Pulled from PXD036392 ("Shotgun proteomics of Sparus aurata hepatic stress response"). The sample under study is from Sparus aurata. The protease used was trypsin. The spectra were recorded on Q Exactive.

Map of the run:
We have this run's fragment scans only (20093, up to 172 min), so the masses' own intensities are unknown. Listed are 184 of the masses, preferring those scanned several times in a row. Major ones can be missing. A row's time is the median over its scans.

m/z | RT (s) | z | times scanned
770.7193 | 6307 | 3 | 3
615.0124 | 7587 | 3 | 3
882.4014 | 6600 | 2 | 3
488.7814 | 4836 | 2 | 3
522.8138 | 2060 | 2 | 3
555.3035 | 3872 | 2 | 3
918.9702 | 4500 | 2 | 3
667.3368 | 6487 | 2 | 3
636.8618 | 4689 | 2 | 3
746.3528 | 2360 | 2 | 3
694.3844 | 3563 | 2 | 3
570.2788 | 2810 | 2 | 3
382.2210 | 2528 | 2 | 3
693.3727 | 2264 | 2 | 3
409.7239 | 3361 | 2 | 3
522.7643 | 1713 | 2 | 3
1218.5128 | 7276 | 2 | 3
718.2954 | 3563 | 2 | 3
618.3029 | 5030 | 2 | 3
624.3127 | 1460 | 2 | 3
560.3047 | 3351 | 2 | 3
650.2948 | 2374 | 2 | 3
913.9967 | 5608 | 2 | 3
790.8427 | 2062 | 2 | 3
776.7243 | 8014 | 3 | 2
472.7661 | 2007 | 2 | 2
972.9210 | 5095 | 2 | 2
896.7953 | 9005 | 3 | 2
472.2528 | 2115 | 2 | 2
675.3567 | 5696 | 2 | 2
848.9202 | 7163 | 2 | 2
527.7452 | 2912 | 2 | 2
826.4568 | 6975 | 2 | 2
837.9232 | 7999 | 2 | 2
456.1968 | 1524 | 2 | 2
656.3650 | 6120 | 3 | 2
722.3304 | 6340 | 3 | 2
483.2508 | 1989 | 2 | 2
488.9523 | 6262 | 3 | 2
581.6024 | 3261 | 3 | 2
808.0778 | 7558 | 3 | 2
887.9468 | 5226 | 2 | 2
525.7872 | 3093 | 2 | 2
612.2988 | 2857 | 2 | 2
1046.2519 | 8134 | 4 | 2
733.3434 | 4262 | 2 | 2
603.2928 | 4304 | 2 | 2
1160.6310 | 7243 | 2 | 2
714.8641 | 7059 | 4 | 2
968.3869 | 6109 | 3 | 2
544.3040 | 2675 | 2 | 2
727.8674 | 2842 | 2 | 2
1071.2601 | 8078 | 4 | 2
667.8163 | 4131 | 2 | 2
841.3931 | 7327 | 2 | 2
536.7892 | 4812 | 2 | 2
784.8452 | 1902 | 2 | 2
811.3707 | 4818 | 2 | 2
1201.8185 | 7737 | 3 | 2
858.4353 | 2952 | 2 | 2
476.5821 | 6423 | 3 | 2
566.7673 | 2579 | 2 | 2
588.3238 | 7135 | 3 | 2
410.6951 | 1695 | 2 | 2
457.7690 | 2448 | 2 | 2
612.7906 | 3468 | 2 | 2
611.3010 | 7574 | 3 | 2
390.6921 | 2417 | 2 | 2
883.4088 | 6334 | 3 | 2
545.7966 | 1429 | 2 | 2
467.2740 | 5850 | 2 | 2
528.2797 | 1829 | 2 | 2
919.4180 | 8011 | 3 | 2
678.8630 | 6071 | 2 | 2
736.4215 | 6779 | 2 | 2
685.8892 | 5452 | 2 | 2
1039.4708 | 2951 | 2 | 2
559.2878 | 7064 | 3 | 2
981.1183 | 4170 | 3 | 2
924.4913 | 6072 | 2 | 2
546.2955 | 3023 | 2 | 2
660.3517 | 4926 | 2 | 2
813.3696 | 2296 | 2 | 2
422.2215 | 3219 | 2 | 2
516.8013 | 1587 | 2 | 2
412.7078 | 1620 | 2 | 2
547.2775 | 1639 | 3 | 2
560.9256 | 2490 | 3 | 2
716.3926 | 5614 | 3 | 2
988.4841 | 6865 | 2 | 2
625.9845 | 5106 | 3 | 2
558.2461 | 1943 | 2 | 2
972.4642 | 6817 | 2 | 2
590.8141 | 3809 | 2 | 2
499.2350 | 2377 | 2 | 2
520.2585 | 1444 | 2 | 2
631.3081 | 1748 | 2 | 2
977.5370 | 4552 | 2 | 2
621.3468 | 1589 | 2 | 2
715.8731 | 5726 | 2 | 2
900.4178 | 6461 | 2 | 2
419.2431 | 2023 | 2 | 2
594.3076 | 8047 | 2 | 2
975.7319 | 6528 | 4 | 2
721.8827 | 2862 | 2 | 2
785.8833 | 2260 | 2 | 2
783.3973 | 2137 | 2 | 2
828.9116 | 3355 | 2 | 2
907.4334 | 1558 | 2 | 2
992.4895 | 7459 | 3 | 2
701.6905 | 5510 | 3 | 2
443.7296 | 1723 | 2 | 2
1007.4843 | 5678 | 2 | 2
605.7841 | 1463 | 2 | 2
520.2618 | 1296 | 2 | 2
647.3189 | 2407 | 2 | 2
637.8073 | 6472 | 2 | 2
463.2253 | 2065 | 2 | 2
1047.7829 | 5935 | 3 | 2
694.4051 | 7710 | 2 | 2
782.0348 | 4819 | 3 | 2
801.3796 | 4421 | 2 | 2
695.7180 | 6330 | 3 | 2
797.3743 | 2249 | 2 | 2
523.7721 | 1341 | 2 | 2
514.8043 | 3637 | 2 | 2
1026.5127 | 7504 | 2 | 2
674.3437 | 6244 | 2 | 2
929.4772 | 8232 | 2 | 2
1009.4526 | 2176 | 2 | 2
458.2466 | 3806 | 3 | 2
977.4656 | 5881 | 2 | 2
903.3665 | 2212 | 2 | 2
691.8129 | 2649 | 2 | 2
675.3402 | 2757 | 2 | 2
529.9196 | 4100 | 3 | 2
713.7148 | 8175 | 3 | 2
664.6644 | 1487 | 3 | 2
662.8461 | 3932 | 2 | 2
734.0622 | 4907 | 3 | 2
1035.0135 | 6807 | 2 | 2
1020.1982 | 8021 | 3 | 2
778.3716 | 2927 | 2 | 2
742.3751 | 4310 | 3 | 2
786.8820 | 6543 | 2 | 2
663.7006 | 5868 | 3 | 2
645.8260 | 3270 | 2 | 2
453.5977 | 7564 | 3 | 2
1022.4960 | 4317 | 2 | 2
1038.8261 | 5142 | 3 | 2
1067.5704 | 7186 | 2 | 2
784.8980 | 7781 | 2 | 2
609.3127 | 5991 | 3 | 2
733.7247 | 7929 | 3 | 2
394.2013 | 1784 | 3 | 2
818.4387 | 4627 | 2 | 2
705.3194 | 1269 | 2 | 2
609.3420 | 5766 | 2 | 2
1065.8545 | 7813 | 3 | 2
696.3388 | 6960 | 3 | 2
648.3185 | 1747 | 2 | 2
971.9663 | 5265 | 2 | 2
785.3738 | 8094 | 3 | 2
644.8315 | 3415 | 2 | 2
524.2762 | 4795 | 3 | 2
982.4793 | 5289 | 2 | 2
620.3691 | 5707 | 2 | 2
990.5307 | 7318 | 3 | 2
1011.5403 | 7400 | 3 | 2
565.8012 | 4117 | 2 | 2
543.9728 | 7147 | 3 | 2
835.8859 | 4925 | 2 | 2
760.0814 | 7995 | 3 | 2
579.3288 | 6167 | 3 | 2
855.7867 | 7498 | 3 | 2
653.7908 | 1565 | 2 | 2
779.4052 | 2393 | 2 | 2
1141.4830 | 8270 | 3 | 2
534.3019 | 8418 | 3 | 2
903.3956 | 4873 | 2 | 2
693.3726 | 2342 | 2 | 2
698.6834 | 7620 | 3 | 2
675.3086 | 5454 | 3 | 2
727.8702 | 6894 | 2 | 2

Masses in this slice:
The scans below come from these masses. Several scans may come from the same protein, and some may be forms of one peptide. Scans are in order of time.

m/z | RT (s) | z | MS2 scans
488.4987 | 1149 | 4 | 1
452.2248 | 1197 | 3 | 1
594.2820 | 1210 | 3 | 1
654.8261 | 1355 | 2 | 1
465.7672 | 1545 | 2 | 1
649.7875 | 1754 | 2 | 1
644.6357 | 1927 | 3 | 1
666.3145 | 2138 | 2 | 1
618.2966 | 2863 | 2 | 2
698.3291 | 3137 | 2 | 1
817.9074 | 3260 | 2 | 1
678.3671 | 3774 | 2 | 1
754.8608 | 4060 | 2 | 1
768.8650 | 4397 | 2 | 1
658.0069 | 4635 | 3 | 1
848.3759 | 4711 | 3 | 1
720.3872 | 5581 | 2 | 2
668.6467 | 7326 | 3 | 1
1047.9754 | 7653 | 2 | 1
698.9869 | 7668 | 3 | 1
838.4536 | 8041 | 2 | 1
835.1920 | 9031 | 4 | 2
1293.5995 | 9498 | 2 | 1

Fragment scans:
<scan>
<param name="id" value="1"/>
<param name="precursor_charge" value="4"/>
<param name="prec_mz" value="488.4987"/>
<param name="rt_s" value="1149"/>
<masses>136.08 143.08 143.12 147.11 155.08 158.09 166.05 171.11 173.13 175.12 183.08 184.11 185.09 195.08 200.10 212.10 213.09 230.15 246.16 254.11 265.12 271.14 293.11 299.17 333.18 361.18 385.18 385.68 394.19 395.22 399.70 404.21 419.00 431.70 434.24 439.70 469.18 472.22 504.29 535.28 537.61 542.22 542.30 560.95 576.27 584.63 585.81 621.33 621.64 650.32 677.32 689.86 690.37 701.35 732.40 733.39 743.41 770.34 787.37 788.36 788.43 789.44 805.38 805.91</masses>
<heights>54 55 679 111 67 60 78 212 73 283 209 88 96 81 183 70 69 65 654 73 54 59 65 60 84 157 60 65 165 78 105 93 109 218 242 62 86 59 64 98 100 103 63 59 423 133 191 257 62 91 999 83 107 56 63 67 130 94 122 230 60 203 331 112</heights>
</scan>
Best hit: AQAAGSSHASPSRPSPSTVR 0.90
Annotation:
- 175.12: y1
- 743.41: y7
- 542.30: y10++
- 585.81: y11++
- 621.33: y12++
- 689.86: y13++
- 733.39: y14++
- 560.95: y17+++
- 584.63: y18+++
- 200.10: b2
- 271.14: b3
- 158.09: y1-NH3
- 183.08: b2-NH3
- 254.11: b3-NH3
- 690.37: y13++ M+1

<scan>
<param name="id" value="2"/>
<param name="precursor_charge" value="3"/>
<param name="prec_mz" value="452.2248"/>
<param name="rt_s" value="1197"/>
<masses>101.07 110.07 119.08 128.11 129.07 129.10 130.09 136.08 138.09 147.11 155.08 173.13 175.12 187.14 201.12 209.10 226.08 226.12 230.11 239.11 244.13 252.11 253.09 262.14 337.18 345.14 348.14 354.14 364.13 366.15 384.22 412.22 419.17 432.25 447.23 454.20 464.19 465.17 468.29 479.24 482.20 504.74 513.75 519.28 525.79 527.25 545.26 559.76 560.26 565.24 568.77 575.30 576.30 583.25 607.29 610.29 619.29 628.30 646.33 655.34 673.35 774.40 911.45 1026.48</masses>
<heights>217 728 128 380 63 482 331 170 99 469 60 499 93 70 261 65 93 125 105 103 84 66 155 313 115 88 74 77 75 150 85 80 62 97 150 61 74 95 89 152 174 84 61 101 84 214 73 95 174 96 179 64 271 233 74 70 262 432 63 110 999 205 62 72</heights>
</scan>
Best hit: VTQDHTPGSGLDK 0.99
Annotation:
- 147.11: y1
- 262.14: y2
- 432.25: y4
- 519.28: y5
- 576.30: y6
- 673.35: y7
- 337.18: y7++
- 774.40: y8
- 911.45: y9
- 1026.48: y10
- 513.75: y10++
- 628.30: y12++
- 201.12: b2
- 129.10: y1-H2O
- 130.09: y1-NH3
- 244.13: y2-H2O
- 655.34: y7-H2O
- 447.23: y9-H2O++
- 504.74: y10-H2O++
- 568.77: y11-H2O++
- 619.29: y12-H2O++
- 173.13: a2
- 155.08: int(PG)
- 230.11: int(TQ)
- 239.11: int(HT)
- 253.09: int(DH)
- 345.14: int(TQD)
- 354.14: int(DHT)
- 412.22: int(PGSGL)
- 482.20: int(TQDH)
- 527.25: int(PGSGLD)
- 101.07: Imm-Q
- 110.07: Imm-H

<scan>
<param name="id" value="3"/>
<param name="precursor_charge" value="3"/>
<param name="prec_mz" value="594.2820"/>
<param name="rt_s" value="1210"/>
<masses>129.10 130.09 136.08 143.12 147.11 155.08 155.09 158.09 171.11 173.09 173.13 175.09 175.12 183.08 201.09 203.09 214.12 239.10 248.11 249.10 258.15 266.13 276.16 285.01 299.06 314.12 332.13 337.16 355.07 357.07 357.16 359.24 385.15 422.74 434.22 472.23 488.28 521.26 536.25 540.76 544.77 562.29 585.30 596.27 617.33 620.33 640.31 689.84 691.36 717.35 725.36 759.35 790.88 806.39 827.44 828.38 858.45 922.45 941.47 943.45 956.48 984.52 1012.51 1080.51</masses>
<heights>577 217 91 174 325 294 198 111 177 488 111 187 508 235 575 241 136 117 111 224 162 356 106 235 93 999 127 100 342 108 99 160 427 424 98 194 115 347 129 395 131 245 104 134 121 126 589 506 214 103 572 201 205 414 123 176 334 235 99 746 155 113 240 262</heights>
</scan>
Best hit: EAMAVAQHHDAVSGTEK 0.99
Annotation:
- 147.11: y1
- 276.16: y2
- 434.22: y4
- 521.26: y5
- 620.33: y6
- 691.36: y7
- 806.39: y8
- 943.45: y9
- 472.23: y9++
- 1080.51: y10
- 540.76: y10++
- 640.31: y12++
- 689.84: y13++
- 725.36: y14++
- 790.88: y15++
- 201.09: b2
- 332.13: b3
- 129.10: y1-H2O
- 130.09: y1-NH3
- 258.15: y2-H2O
- 596.27: y11-NH3++
- 183.08: b2-H2O
- 314.12: b3-H2O
- 385.15: b4-H2O
- 173.09: a2
- 143.12: int(AV-CO)
- 171.11: int(AV)
- 175.09: int(AM-CO)
- 203.09: int(AM)
- 266.13: int(QH)
- 337.16: int(AQH)

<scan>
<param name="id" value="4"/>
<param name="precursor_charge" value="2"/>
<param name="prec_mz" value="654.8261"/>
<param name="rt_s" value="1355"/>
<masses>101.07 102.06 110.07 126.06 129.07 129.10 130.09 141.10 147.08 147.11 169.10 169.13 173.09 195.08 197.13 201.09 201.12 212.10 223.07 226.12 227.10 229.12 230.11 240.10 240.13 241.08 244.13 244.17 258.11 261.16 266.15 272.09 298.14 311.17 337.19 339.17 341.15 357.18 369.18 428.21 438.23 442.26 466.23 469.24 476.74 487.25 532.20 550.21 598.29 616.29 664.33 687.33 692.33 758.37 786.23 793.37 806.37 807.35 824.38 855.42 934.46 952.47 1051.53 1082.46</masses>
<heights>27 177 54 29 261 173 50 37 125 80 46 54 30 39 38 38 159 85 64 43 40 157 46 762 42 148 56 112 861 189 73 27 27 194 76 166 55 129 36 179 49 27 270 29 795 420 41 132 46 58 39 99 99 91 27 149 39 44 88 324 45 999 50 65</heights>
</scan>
Best hit: EQVPPAAEPENK 0.99
Annotation:
- 147.11: y1
- 261.16: y2
- 487.25: y4
- 616.29: y5
- 687.33: y6
- 758.37: y7
- 855.42: y8
- 428.21: y8++
- 952.47: y9
- 476.74: y9++
- 1051.53: y10
- 258.11: b2
- 357.18: b3
- 129.10: y1-H2O
- 130.09: y1-NH3
- 244.13: y2-NH3
- 469.24: y4-H2O
- 598.29: y5-H2O
- 934.46: y9-H2O
- 240.10: b2-H2O
- 241.08: b2-NH3
- 339.17: b3-H2O
- 102.06: a1
- 230.11: a2
- 141.10: int(PA-CO)
- 169.10: int(PA)
- 169.13: int(VP-CO)
- 173.09: int(AE-CO)
- 197.13: int(VP)
- 201.09: int(AE)
- 227.10: int(EP)
- 240.13: int(PAA)
- 266.15: int(PPA)
- 298.14: int(AEP)
- 337.19: int(PPAA)
- 341.15: int(PEN)
- 369.18: int(PAAE)
- 466.23: int(PPAAE)
- 101.07: Imm-Q

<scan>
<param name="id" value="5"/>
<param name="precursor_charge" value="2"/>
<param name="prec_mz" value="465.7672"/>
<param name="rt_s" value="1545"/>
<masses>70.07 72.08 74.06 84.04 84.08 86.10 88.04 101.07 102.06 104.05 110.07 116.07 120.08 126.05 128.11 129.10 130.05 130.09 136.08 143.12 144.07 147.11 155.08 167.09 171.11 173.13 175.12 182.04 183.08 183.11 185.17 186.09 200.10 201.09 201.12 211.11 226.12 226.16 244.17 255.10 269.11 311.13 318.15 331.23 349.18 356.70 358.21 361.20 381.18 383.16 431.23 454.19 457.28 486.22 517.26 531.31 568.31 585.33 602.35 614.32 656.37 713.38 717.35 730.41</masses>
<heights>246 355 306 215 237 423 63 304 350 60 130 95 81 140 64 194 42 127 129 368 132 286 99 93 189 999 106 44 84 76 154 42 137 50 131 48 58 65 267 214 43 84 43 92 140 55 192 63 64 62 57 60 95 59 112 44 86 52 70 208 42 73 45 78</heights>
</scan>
Best hit: TVQAAEALK 0.99
Annotation:
- 147.11: y1
- 331.23: y3
- 531.31: y5
- 602.35: y6
- 730.41: y7
- 201.12: b2
- 129.10: y1-H2O
- 130.09: y1-NH3
- 713.38: y7-NH3
- 356.70: y7-H2O++
- 183.11: b2-H2O
- 74.06: a1
- 173.13: a2
- 72.08: Imm-V
- 84.04: Imm-E-H2O
- 84.08: Imm-K-NH3
- 86.10: Imm-L/I
- 101.07: Imm-Q
- 102.06: Imm-E

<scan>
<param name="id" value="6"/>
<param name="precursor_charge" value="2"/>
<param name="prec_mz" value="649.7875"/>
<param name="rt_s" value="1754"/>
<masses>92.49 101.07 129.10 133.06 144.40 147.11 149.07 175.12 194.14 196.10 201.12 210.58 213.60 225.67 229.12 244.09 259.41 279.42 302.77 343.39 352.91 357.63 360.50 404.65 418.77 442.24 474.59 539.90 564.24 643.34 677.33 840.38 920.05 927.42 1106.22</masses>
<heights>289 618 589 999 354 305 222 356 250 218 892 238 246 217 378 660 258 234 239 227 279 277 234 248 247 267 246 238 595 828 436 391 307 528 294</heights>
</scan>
Best hit: DQQSYIC[+57.0215]QEK 0.99
Annotation:
- 147.11: y1
- 564.24: y4
- 677.33: y5
- 840.38: y6
- 927.42: y7
- 244.09: b2
- 129.10: y1-H2O
- 101.07: Imm-Q

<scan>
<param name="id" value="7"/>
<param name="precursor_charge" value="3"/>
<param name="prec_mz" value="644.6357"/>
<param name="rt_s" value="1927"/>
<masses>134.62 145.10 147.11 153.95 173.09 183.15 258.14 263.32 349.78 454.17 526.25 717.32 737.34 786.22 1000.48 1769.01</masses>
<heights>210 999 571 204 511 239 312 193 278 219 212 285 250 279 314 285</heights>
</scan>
Best hit: TASAQMEGGVHSLHSYEK 0.90
Annotation:
- 147.11: y1
- 526.25: y4
- 1000.48: y8
- 737.34: y13++
- 173.09: b2
- 258.14: y2-H2O
- 145.10: a2

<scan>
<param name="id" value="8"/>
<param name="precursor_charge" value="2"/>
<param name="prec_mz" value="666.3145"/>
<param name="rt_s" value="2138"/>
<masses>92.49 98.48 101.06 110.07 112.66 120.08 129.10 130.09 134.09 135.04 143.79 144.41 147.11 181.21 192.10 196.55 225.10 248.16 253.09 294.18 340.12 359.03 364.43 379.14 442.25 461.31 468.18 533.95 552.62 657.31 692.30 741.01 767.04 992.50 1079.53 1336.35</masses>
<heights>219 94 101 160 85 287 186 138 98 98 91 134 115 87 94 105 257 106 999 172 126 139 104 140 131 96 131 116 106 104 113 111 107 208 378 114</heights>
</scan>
Best hit: DHSGALQAEEFK 0.90
Annotation:
- 147.11: y1
- 294.18: y2
- 992.50: y9
- 1079.53: y10
- 253.09: b2
- 340.12: b3
- 468.18: b5
- 129.10: y1-H2O
- 130.09: y1-NH3
- 379.14: b4-H2O
- 692.30: b7-NH3
- 225.10: a2
- 657.31: precursor-H2O++
- 110.07: Imm-H
- 120.08: Imm-F

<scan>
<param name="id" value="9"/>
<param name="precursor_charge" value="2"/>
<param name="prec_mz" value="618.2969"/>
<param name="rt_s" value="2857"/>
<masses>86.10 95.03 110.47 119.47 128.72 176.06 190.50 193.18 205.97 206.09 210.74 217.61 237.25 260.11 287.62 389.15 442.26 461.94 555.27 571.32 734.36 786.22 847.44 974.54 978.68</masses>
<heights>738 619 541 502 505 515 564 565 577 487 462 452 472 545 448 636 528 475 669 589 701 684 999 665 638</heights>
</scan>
Best hit: VC[+57.0215]ELNMNTVR 0.90
Annotation:
- 734.36: y6
- 847.44: y7
- 260.11: b2
- 389.15: b3
- 86.10: Imm-L/I

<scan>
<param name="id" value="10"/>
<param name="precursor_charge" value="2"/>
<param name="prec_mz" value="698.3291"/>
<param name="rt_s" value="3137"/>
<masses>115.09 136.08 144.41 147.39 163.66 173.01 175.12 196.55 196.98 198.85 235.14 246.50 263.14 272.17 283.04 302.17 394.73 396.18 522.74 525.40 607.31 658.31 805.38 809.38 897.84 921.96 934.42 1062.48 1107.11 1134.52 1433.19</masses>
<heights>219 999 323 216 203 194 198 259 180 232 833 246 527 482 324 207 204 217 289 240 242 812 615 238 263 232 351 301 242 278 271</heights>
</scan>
Best hit: VYAQEFGEEAPR 0.99
Annotation:
- 175.12: y1
- 272.17: y2
- 658.31: y6
- 805.38: y7
- 934.42: y8
- 1062.48: y9
- 263.14: b2
- 522.74: y9-H2O++
- 235.14: a2
- 136.08: Imm-Y

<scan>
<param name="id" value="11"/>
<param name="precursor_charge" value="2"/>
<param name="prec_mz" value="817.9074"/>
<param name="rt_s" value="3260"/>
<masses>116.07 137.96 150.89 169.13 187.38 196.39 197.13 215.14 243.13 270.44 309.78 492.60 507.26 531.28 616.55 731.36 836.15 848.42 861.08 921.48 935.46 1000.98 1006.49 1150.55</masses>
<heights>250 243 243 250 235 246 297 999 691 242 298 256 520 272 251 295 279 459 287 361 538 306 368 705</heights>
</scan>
Best hit: EIIEGSASQNVSC[+57.0215]LK 0.90
Annotation:
- 507.26: y4
- 848.42: y7
- 935.46: y8
- 1006.49: y9
- 1150.55: y11
- 243.13: b2
- 215.14: a2

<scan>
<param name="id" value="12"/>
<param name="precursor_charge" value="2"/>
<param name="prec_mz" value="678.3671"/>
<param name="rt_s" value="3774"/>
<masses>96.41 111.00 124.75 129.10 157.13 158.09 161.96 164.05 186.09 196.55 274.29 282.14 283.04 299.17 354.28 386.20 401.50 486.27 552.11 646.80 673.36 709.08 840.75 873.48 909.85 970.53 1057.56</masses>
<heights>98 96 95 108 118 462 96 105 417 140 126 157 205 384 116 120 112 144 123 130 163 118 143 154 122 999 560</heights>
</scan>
Best hit: NALSPSLQEQLR 0.90
Annotation:
- 673.36: y5
- 873.48: y7
- 970.53: y8
- 1057.56: y9
- 186.09: b2
- 299.17: b3
- 386.20: b4
- 282.14: b3-NH3
- 158.09: a2

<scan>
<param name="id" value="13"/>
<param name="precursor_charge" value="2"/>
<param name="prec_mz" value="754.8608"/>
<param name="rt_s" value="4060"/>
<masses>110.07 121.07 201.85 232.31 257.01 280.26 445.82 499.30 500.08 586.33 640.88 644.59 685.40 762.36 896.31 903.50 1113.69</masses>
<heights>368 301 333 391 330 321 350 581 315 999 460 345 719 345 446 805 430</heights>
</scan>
Best hit: AC[+57.0215]TGTDFAVSPNLR 0.90
Annotation:
- 499.30: y4
- 586.33: y5
- 685.40: y6
- 903.50: y8

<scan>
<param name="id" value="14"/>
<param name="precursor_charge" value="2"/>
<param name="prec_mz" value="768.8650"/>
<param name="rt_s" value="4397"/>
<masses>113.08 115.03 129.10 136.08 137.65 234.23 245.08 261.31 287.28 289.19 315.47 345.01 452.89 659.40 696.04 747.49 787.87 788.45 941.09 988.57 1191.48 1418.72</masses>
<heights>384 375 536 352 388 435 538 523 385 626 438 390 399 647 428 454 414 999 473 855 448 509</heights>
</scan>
Best hit: GSDEC[+57.0215]SIESIAVAAK 0.90
Annotation:
- 289.19: y3
- 659.40: y7
- 788.45: y8
- 988.57: y10
- 129.10: y1-H2O

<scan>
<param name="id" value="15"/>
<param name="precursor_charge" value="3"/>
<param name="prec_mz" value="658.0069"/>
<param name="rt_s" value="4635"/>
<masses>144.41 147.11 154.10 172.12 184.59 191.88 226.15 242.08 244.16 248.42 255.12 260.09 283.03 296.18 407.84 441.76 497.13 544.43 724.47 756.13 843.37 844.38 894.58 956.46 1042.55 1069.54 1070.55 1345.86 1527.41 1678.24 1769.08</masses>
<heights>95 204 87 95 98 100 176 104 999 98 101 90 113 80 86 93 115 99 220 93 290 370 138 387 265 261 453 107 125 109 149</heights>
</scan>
Best hit: GSDEC[+57.0215]SIESIAVAAKPIPK 0.90
Annotation:
- 147.11: y1
- 244.16: y2
- 724.47: y7
- 894.58: y9
- 260.09: b3
- 226.15: y2-H2O
- 242.08: b3-H2O

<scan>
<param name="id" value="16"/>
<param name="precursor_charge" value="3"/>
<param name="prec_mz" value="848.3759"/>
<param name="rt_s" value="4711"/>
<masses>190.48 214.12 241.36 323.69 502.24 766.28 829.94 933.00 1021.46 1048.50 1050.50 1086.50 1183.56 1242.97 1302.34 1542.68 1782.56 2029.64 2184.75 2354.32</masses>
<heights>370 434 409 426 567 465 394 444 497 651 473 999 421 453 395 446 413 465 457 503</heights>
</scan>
Best hit: VNQC[+57.0215]PVNEAGC[+57.0215]LDPDVC[+57.0215]IHMSK 0.60 or another sequence or form 0.40
Annotation:
- 502.24: y4
- 1086.50: y9
- 1021.46: y18++
- 214.12: b2

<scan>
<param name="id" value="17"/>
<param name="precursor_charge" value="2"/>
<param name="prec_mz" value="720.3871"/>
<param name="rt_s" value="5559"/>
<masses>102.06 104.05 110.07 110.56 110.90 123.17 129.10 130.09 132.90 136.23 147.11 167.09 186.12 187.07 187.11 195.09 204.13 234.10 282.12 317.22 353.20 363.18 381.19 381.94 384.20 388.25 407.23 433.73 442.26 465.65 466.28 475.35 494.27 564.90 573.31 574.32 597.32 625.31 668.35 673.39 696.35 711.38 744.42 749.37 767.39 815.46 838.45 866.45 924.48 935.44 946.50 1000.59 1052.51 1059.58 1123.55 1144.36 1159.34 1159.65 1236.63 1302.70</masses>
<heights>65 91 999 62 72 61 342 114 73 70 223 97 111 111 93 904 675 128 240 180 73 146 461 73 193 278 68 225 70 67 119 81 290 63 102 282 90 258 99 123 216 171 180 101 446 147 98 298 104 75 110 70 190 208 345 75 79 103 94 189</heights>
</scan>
Best hit: HGSVIMAAVGEAIGK 0.99
Annotation:
- 147.11: y1
- 204.13: y2
- 317.22: y3
- 388.25: y4
- 574.32: y6
- 673.39: y7
- 744.42: y8
- 815.46: y9
- 946.50: y10
- 1059.58: y11
- 1302.70: y14
- 195.09: b2
- 282.12: b3
- 381.19: b4
- 494.27: b5
- 625.31: b6
- 696.35: b7
- 767.39: b8
- 384.20: b8++
- 866.45: b9
- 433.73: b9++
- 1052.51: b11
- 1123.55: b12
- 1236.63: b13
- 129.10: y1-H2O
- 130.09: y1-NH3
- 186.12: y2-H2O
- 187.11: y2-NH3
- 363.18: b4-H2O
- 749.37: b8-H2O
- 167.09: a2
- 466.28: a5
- 597.32: a6
- 668.35: a7
- 711.38: precursor-H2O++
- 187.07: int(GE)
- 102.06: Imm-E
- 104.05: Imm-M
- 110.07: Imm-H

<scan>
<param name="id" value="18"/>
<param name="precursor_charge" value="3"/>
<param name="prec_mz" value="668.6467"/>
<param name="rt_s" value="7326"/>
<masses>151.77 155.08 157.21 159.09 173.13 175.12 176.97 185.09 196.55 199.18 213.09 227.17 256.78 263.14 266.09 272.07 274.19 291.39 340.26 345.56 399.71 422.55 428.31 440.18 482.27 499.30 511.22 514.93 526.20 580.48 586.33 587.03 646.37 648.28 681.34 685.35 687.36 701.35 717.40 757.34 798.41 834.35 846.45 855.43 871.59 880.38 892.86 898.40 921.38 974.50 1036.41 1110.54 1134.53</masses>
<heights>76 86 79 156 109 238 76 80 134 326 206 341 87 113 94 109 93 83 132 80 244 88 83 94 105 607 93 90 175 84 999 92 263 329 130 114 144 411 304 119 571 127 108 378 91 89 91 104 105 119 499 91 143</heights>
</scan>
Best hit: [+27.9949]-TYFAHWSDLGPDSPQVR 0.90
Annotation:
- 175.12: y1
- 274.19: y2
- 499.30: y4
- 586.33: y5
- 701.35: y6
- 798.41: y7
- 399.71: y7++
- 855.43: y8
- 440.18: b3
- 511.22: b4
- 648.28: b5
- 834.35: b6
- 921.38: b7
- 1036.41: b8
- 482.27: y4-NH3
- 155.08: int(GP)
- 185.09: int(SP)
- 213.09: int(PD)
- 526.20: int(HWSD)
- 159.09: Imm-W

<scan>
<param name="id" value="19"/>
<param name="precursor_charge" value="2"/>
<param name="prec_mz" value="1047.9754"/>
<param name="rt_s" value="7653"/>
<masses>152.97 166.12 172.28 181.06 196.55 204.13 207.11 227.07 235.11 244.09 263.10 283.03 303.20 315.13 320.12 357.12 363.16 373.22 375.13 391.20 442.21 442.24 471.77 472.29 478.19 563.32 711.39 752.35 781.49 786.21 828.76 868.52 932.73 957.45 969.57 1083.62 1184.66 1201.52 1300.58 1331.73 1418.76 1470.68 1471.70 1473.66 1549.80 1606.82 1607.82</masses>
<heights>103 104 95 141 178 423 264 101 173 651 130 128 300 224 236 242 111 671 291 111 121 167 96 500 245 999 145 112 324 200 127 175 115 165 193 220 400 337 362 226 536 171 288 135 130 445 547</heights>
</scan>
Best hit: YAQDFGLVDESC[+57.0215]FPYVGK 0.99
Annotation:
- 204.13: y2
- 303.20: y3
- 563.32: y5
- 957.45: y8
- 1201.52: y10
- 1300.58: y11
- 1470.68: y13
- 235.11: b2
- 363.16: b3
- 478.19: b4
- 207.11: a2
- 315.13: int(AQD)
- 320.12: int(DFG)
Looks chimeric with: ENMIGMSFTNTSPLVVPTR, charge 2, m/z 1047.52; its peaks: b2 244.09, y3 373.22, b3 375.13, y4 472.29, y7 781.49, y8 868.52, y9 969.57, y10 1083.62, y11 1184.66, y12 1331.73, y13 1418.76, y14 1549.80, y15 1606.82

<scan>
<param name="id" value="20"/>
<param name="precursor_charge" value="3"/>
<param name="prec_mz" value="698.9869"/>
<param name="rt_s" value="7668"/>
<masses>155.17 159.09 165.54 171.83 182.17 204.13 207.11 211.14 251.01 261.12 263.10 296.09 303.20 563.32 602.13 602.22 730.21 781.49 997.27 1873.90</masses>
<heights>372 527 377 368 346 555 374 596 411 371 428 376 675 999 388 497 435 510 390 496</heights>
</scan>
The same neutral mass as scan 19, in a different charge state and at about the same time. The peaks in common include that scan's y2, y3 and y5.
Best hit: YAQDFGLVDESC[+57.0215]FPYVGK 0.60 or another sequence or form 0.40
Annotation:
- 204.13: y2
- 303.20: y3
- 563.32: y5
- 207.11: a2

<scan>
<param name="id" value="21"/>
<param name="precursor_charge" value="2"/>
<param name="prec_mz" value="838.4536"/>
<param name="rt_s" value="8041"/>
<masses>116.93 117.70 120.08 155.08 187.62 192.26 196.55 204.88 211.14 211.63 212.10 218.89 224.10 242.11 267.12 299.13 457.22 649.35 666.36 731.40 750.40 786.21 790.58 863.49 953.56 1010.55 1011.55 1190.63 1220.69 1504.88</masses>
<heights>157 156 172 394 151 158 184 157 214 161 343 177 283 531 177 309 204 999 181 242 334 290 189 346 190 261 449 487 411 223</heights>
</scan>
Best hit: VDPGSPLFLTPYLEK 0.90
Annotation:
- 649.35: y5
- 750.40: y6
- 863.49: y7
- 1010.55: y8
- 1220.69: y10
- 731.40: y13++
- 224.10: int(PGS-H2O)
- 242.11: int(PGS)
- 120.08: Imm-F

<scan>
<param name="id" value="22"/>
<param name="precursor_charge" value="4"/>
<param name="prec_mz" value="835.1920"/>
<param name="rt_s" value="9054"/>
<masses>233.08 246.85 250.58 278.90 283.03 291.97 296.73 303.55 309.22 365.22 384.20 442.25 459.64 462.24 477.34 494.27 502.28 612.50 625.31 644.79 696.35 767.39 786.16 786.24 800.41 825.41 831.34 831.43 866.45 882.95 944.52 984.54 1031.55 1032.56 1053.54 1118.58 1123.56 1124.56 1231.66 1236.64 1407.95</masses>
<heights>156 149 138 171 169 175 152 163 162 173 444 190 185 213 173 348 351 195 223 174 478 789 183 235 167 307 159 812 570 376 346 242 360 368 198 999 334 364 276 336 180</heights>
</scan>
Relative to scan 17, the neutral mass is about 1897.98 Da heavier. Recurring here: that scan's b5, b6, b7, b8, b8++, b9, b12 and b13.
Best hit: HGSVIMAAVGEAIGKIDDLTGALSSLSELHAFK 0.99
Annotation:
- 365.22: y3
- 502.28: y4
- 831.43: y7
- 944.52: y8
- 1031.55: y9
- 1118.58: y10
- 1231.66: y11
- 494.27: b5
- 625.31: b6
- 696.35: b7
- 767.39: b8
- 384.20: b8++
- 866.45: b9
- 462.24: b10++
- 1123.56: b12
- 1236.64: b13
- 882.95: b18++
- 1032.56: y9 M+1
- 1124.56: b12 M+1

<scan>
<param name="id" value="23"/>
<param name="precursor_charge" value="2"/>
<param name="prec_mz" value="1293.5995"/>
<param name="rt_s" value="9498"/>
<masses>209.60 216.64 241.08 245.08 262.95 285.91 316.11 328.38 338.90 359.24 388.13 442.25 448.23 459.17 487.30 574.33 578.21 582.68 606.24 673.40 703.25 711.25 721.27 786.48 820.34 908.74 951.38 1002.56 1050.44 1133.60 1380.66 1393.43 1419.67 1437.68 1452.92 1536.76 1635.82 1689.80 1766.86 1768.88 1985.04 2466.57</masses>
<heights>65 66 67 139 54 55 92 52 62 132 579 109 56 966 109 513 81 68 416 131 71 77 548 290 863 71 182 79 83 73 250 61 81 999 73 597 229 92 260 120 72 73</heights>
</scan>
Best hit: [+42.0106]-TDEAFDVMVVGSC[+57.0215]MTDLVSQALR 0.99
Annotation:
- 359.24: y3
- 487.30: y4
- 574.33: y5
- 673.40: y6
- 786.48: y7
- 1002.56: y9
- 1133.60: y10
- 1380.66: y12
- 1437.68: y13
- 1536.76: y14
- 1635.82: y15
- 1766.86: y16
- 388.13: b3
- 459.17: b4
- 606.24: b5
- 721.27: b6
- 820.34: b7
- 951.38: b8
- 1050.44: b9
- 1419.67: y13-H2O
- 241.08: b2-H2O
- 703.25: b6-H2O
- 245.08: int(DE)
- 316.11: int(DEA)

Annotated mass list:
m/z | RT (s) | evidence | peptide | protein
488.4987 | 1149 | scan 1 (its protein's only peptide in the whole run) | AQAAGSSHASPSRPSPSTVR | dtnba (rests on one peptide)
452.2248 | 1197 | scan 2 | VTQDHTPGSGLDK | HMGCS1
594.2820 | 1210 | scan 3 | EAMAVAQHHDAVSGTEK | MAN2B1
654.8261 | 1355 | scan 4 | EQVPPAAEPENK | TMEM214
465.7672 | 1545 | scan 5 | TVQAAEALK | galk1
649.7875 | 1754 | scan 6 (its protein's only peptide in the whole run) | DQQSYIC[+57.0215]QEK | slc7a2 (rests on one peptide)
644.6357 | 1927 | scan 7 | TASAQMEGGVHSLHSYEK | IMPDH2
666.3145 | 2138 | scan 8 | DHSGALQAEEFK | ACTN4
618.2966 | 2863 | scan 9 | VC[+57.0215]ELNMNTVR | SUEL-type lectin domain-containing protein (A0A671TZP2)
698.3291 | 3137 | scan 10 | VYAQEFGEEAPR | galk1
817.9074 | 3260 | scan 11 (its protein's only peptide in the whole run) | EIIEGSASQNVSC[+57.0215]LK | rdh12l (rests on one peptide)
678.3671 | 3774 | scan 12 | NALSPSLQEQLR | TMEM214
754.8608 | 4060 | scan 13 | AC[+57.0215]TGTDFAVSPNLR | OXCT2
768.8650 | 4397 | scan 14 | GSDEC[+57.0215]SIESIAVAAK | CTSC
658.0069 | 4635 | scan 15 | GSDEC[+57.0215]SIESIAVAAKPIPK | CTSC
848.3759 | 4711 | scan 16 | VNQC[+57.0215]PVNEAGC[+57.0215]LDPDVC[+57.0215]IHMSK (uncertain) | LRP1, if the peptide is right
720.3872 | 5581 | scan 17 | HGSVIMAAVGEAIGK | Alpha-2 globin (Q19LH2)
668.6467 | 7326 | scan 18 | [+27.9949]-TYFAHWSDLGPDSPQVR | Alpha-2 globin (Q19LH2)
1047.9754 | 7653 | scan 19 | YAQDFGLVDESC[+57.0215]FPYVGK | CTSC
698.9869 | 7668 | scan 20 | YAQDFGLVDESC[+57.0215]FPYVGK (uncertain) | CTSC, if the peptide is right
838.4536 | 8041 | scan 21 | VDPGSPLFLTPYLEK | CPVL
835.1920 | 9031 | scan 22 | HGSVIMAAVGEAIGKIDDLTGALSSLSELHAFK | Alpha-2 globin (Q19LH2)
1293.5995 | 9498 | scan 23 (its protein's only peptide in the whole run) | [+42.0106]-TDEAFDVMVVGSC[+57.0215]MTDLVSQALR | RBKS (rests on one peptide)

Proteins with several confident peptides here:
- Scans 4 and 12: 2 peptides of Transmembrane protein 214 (TMEM214, A0A671U0S2). These scans cover residues 73-84 and 330-341 of its 685 residues.
- Scans 5 and 10: 2 peptides of Galactokinase (galk1, A0A671VEI1). These scans cover residues 18-29 and 288-296 of its 393 residues.
- Scans 14, 15 and 19: 3 peptides of Dipeptidyl peptidase 1 (CTSC, A0A671UTY8). These scans cover residues 304-321 and 438-456 of its 457 residues. Scan 20 may belong here too.
- Scans 17, 18 and 22: 3 peptides of Alpha-2 globin (Q19LH2). These scans cover residues 42-58 and 60-92 of its 143 residues.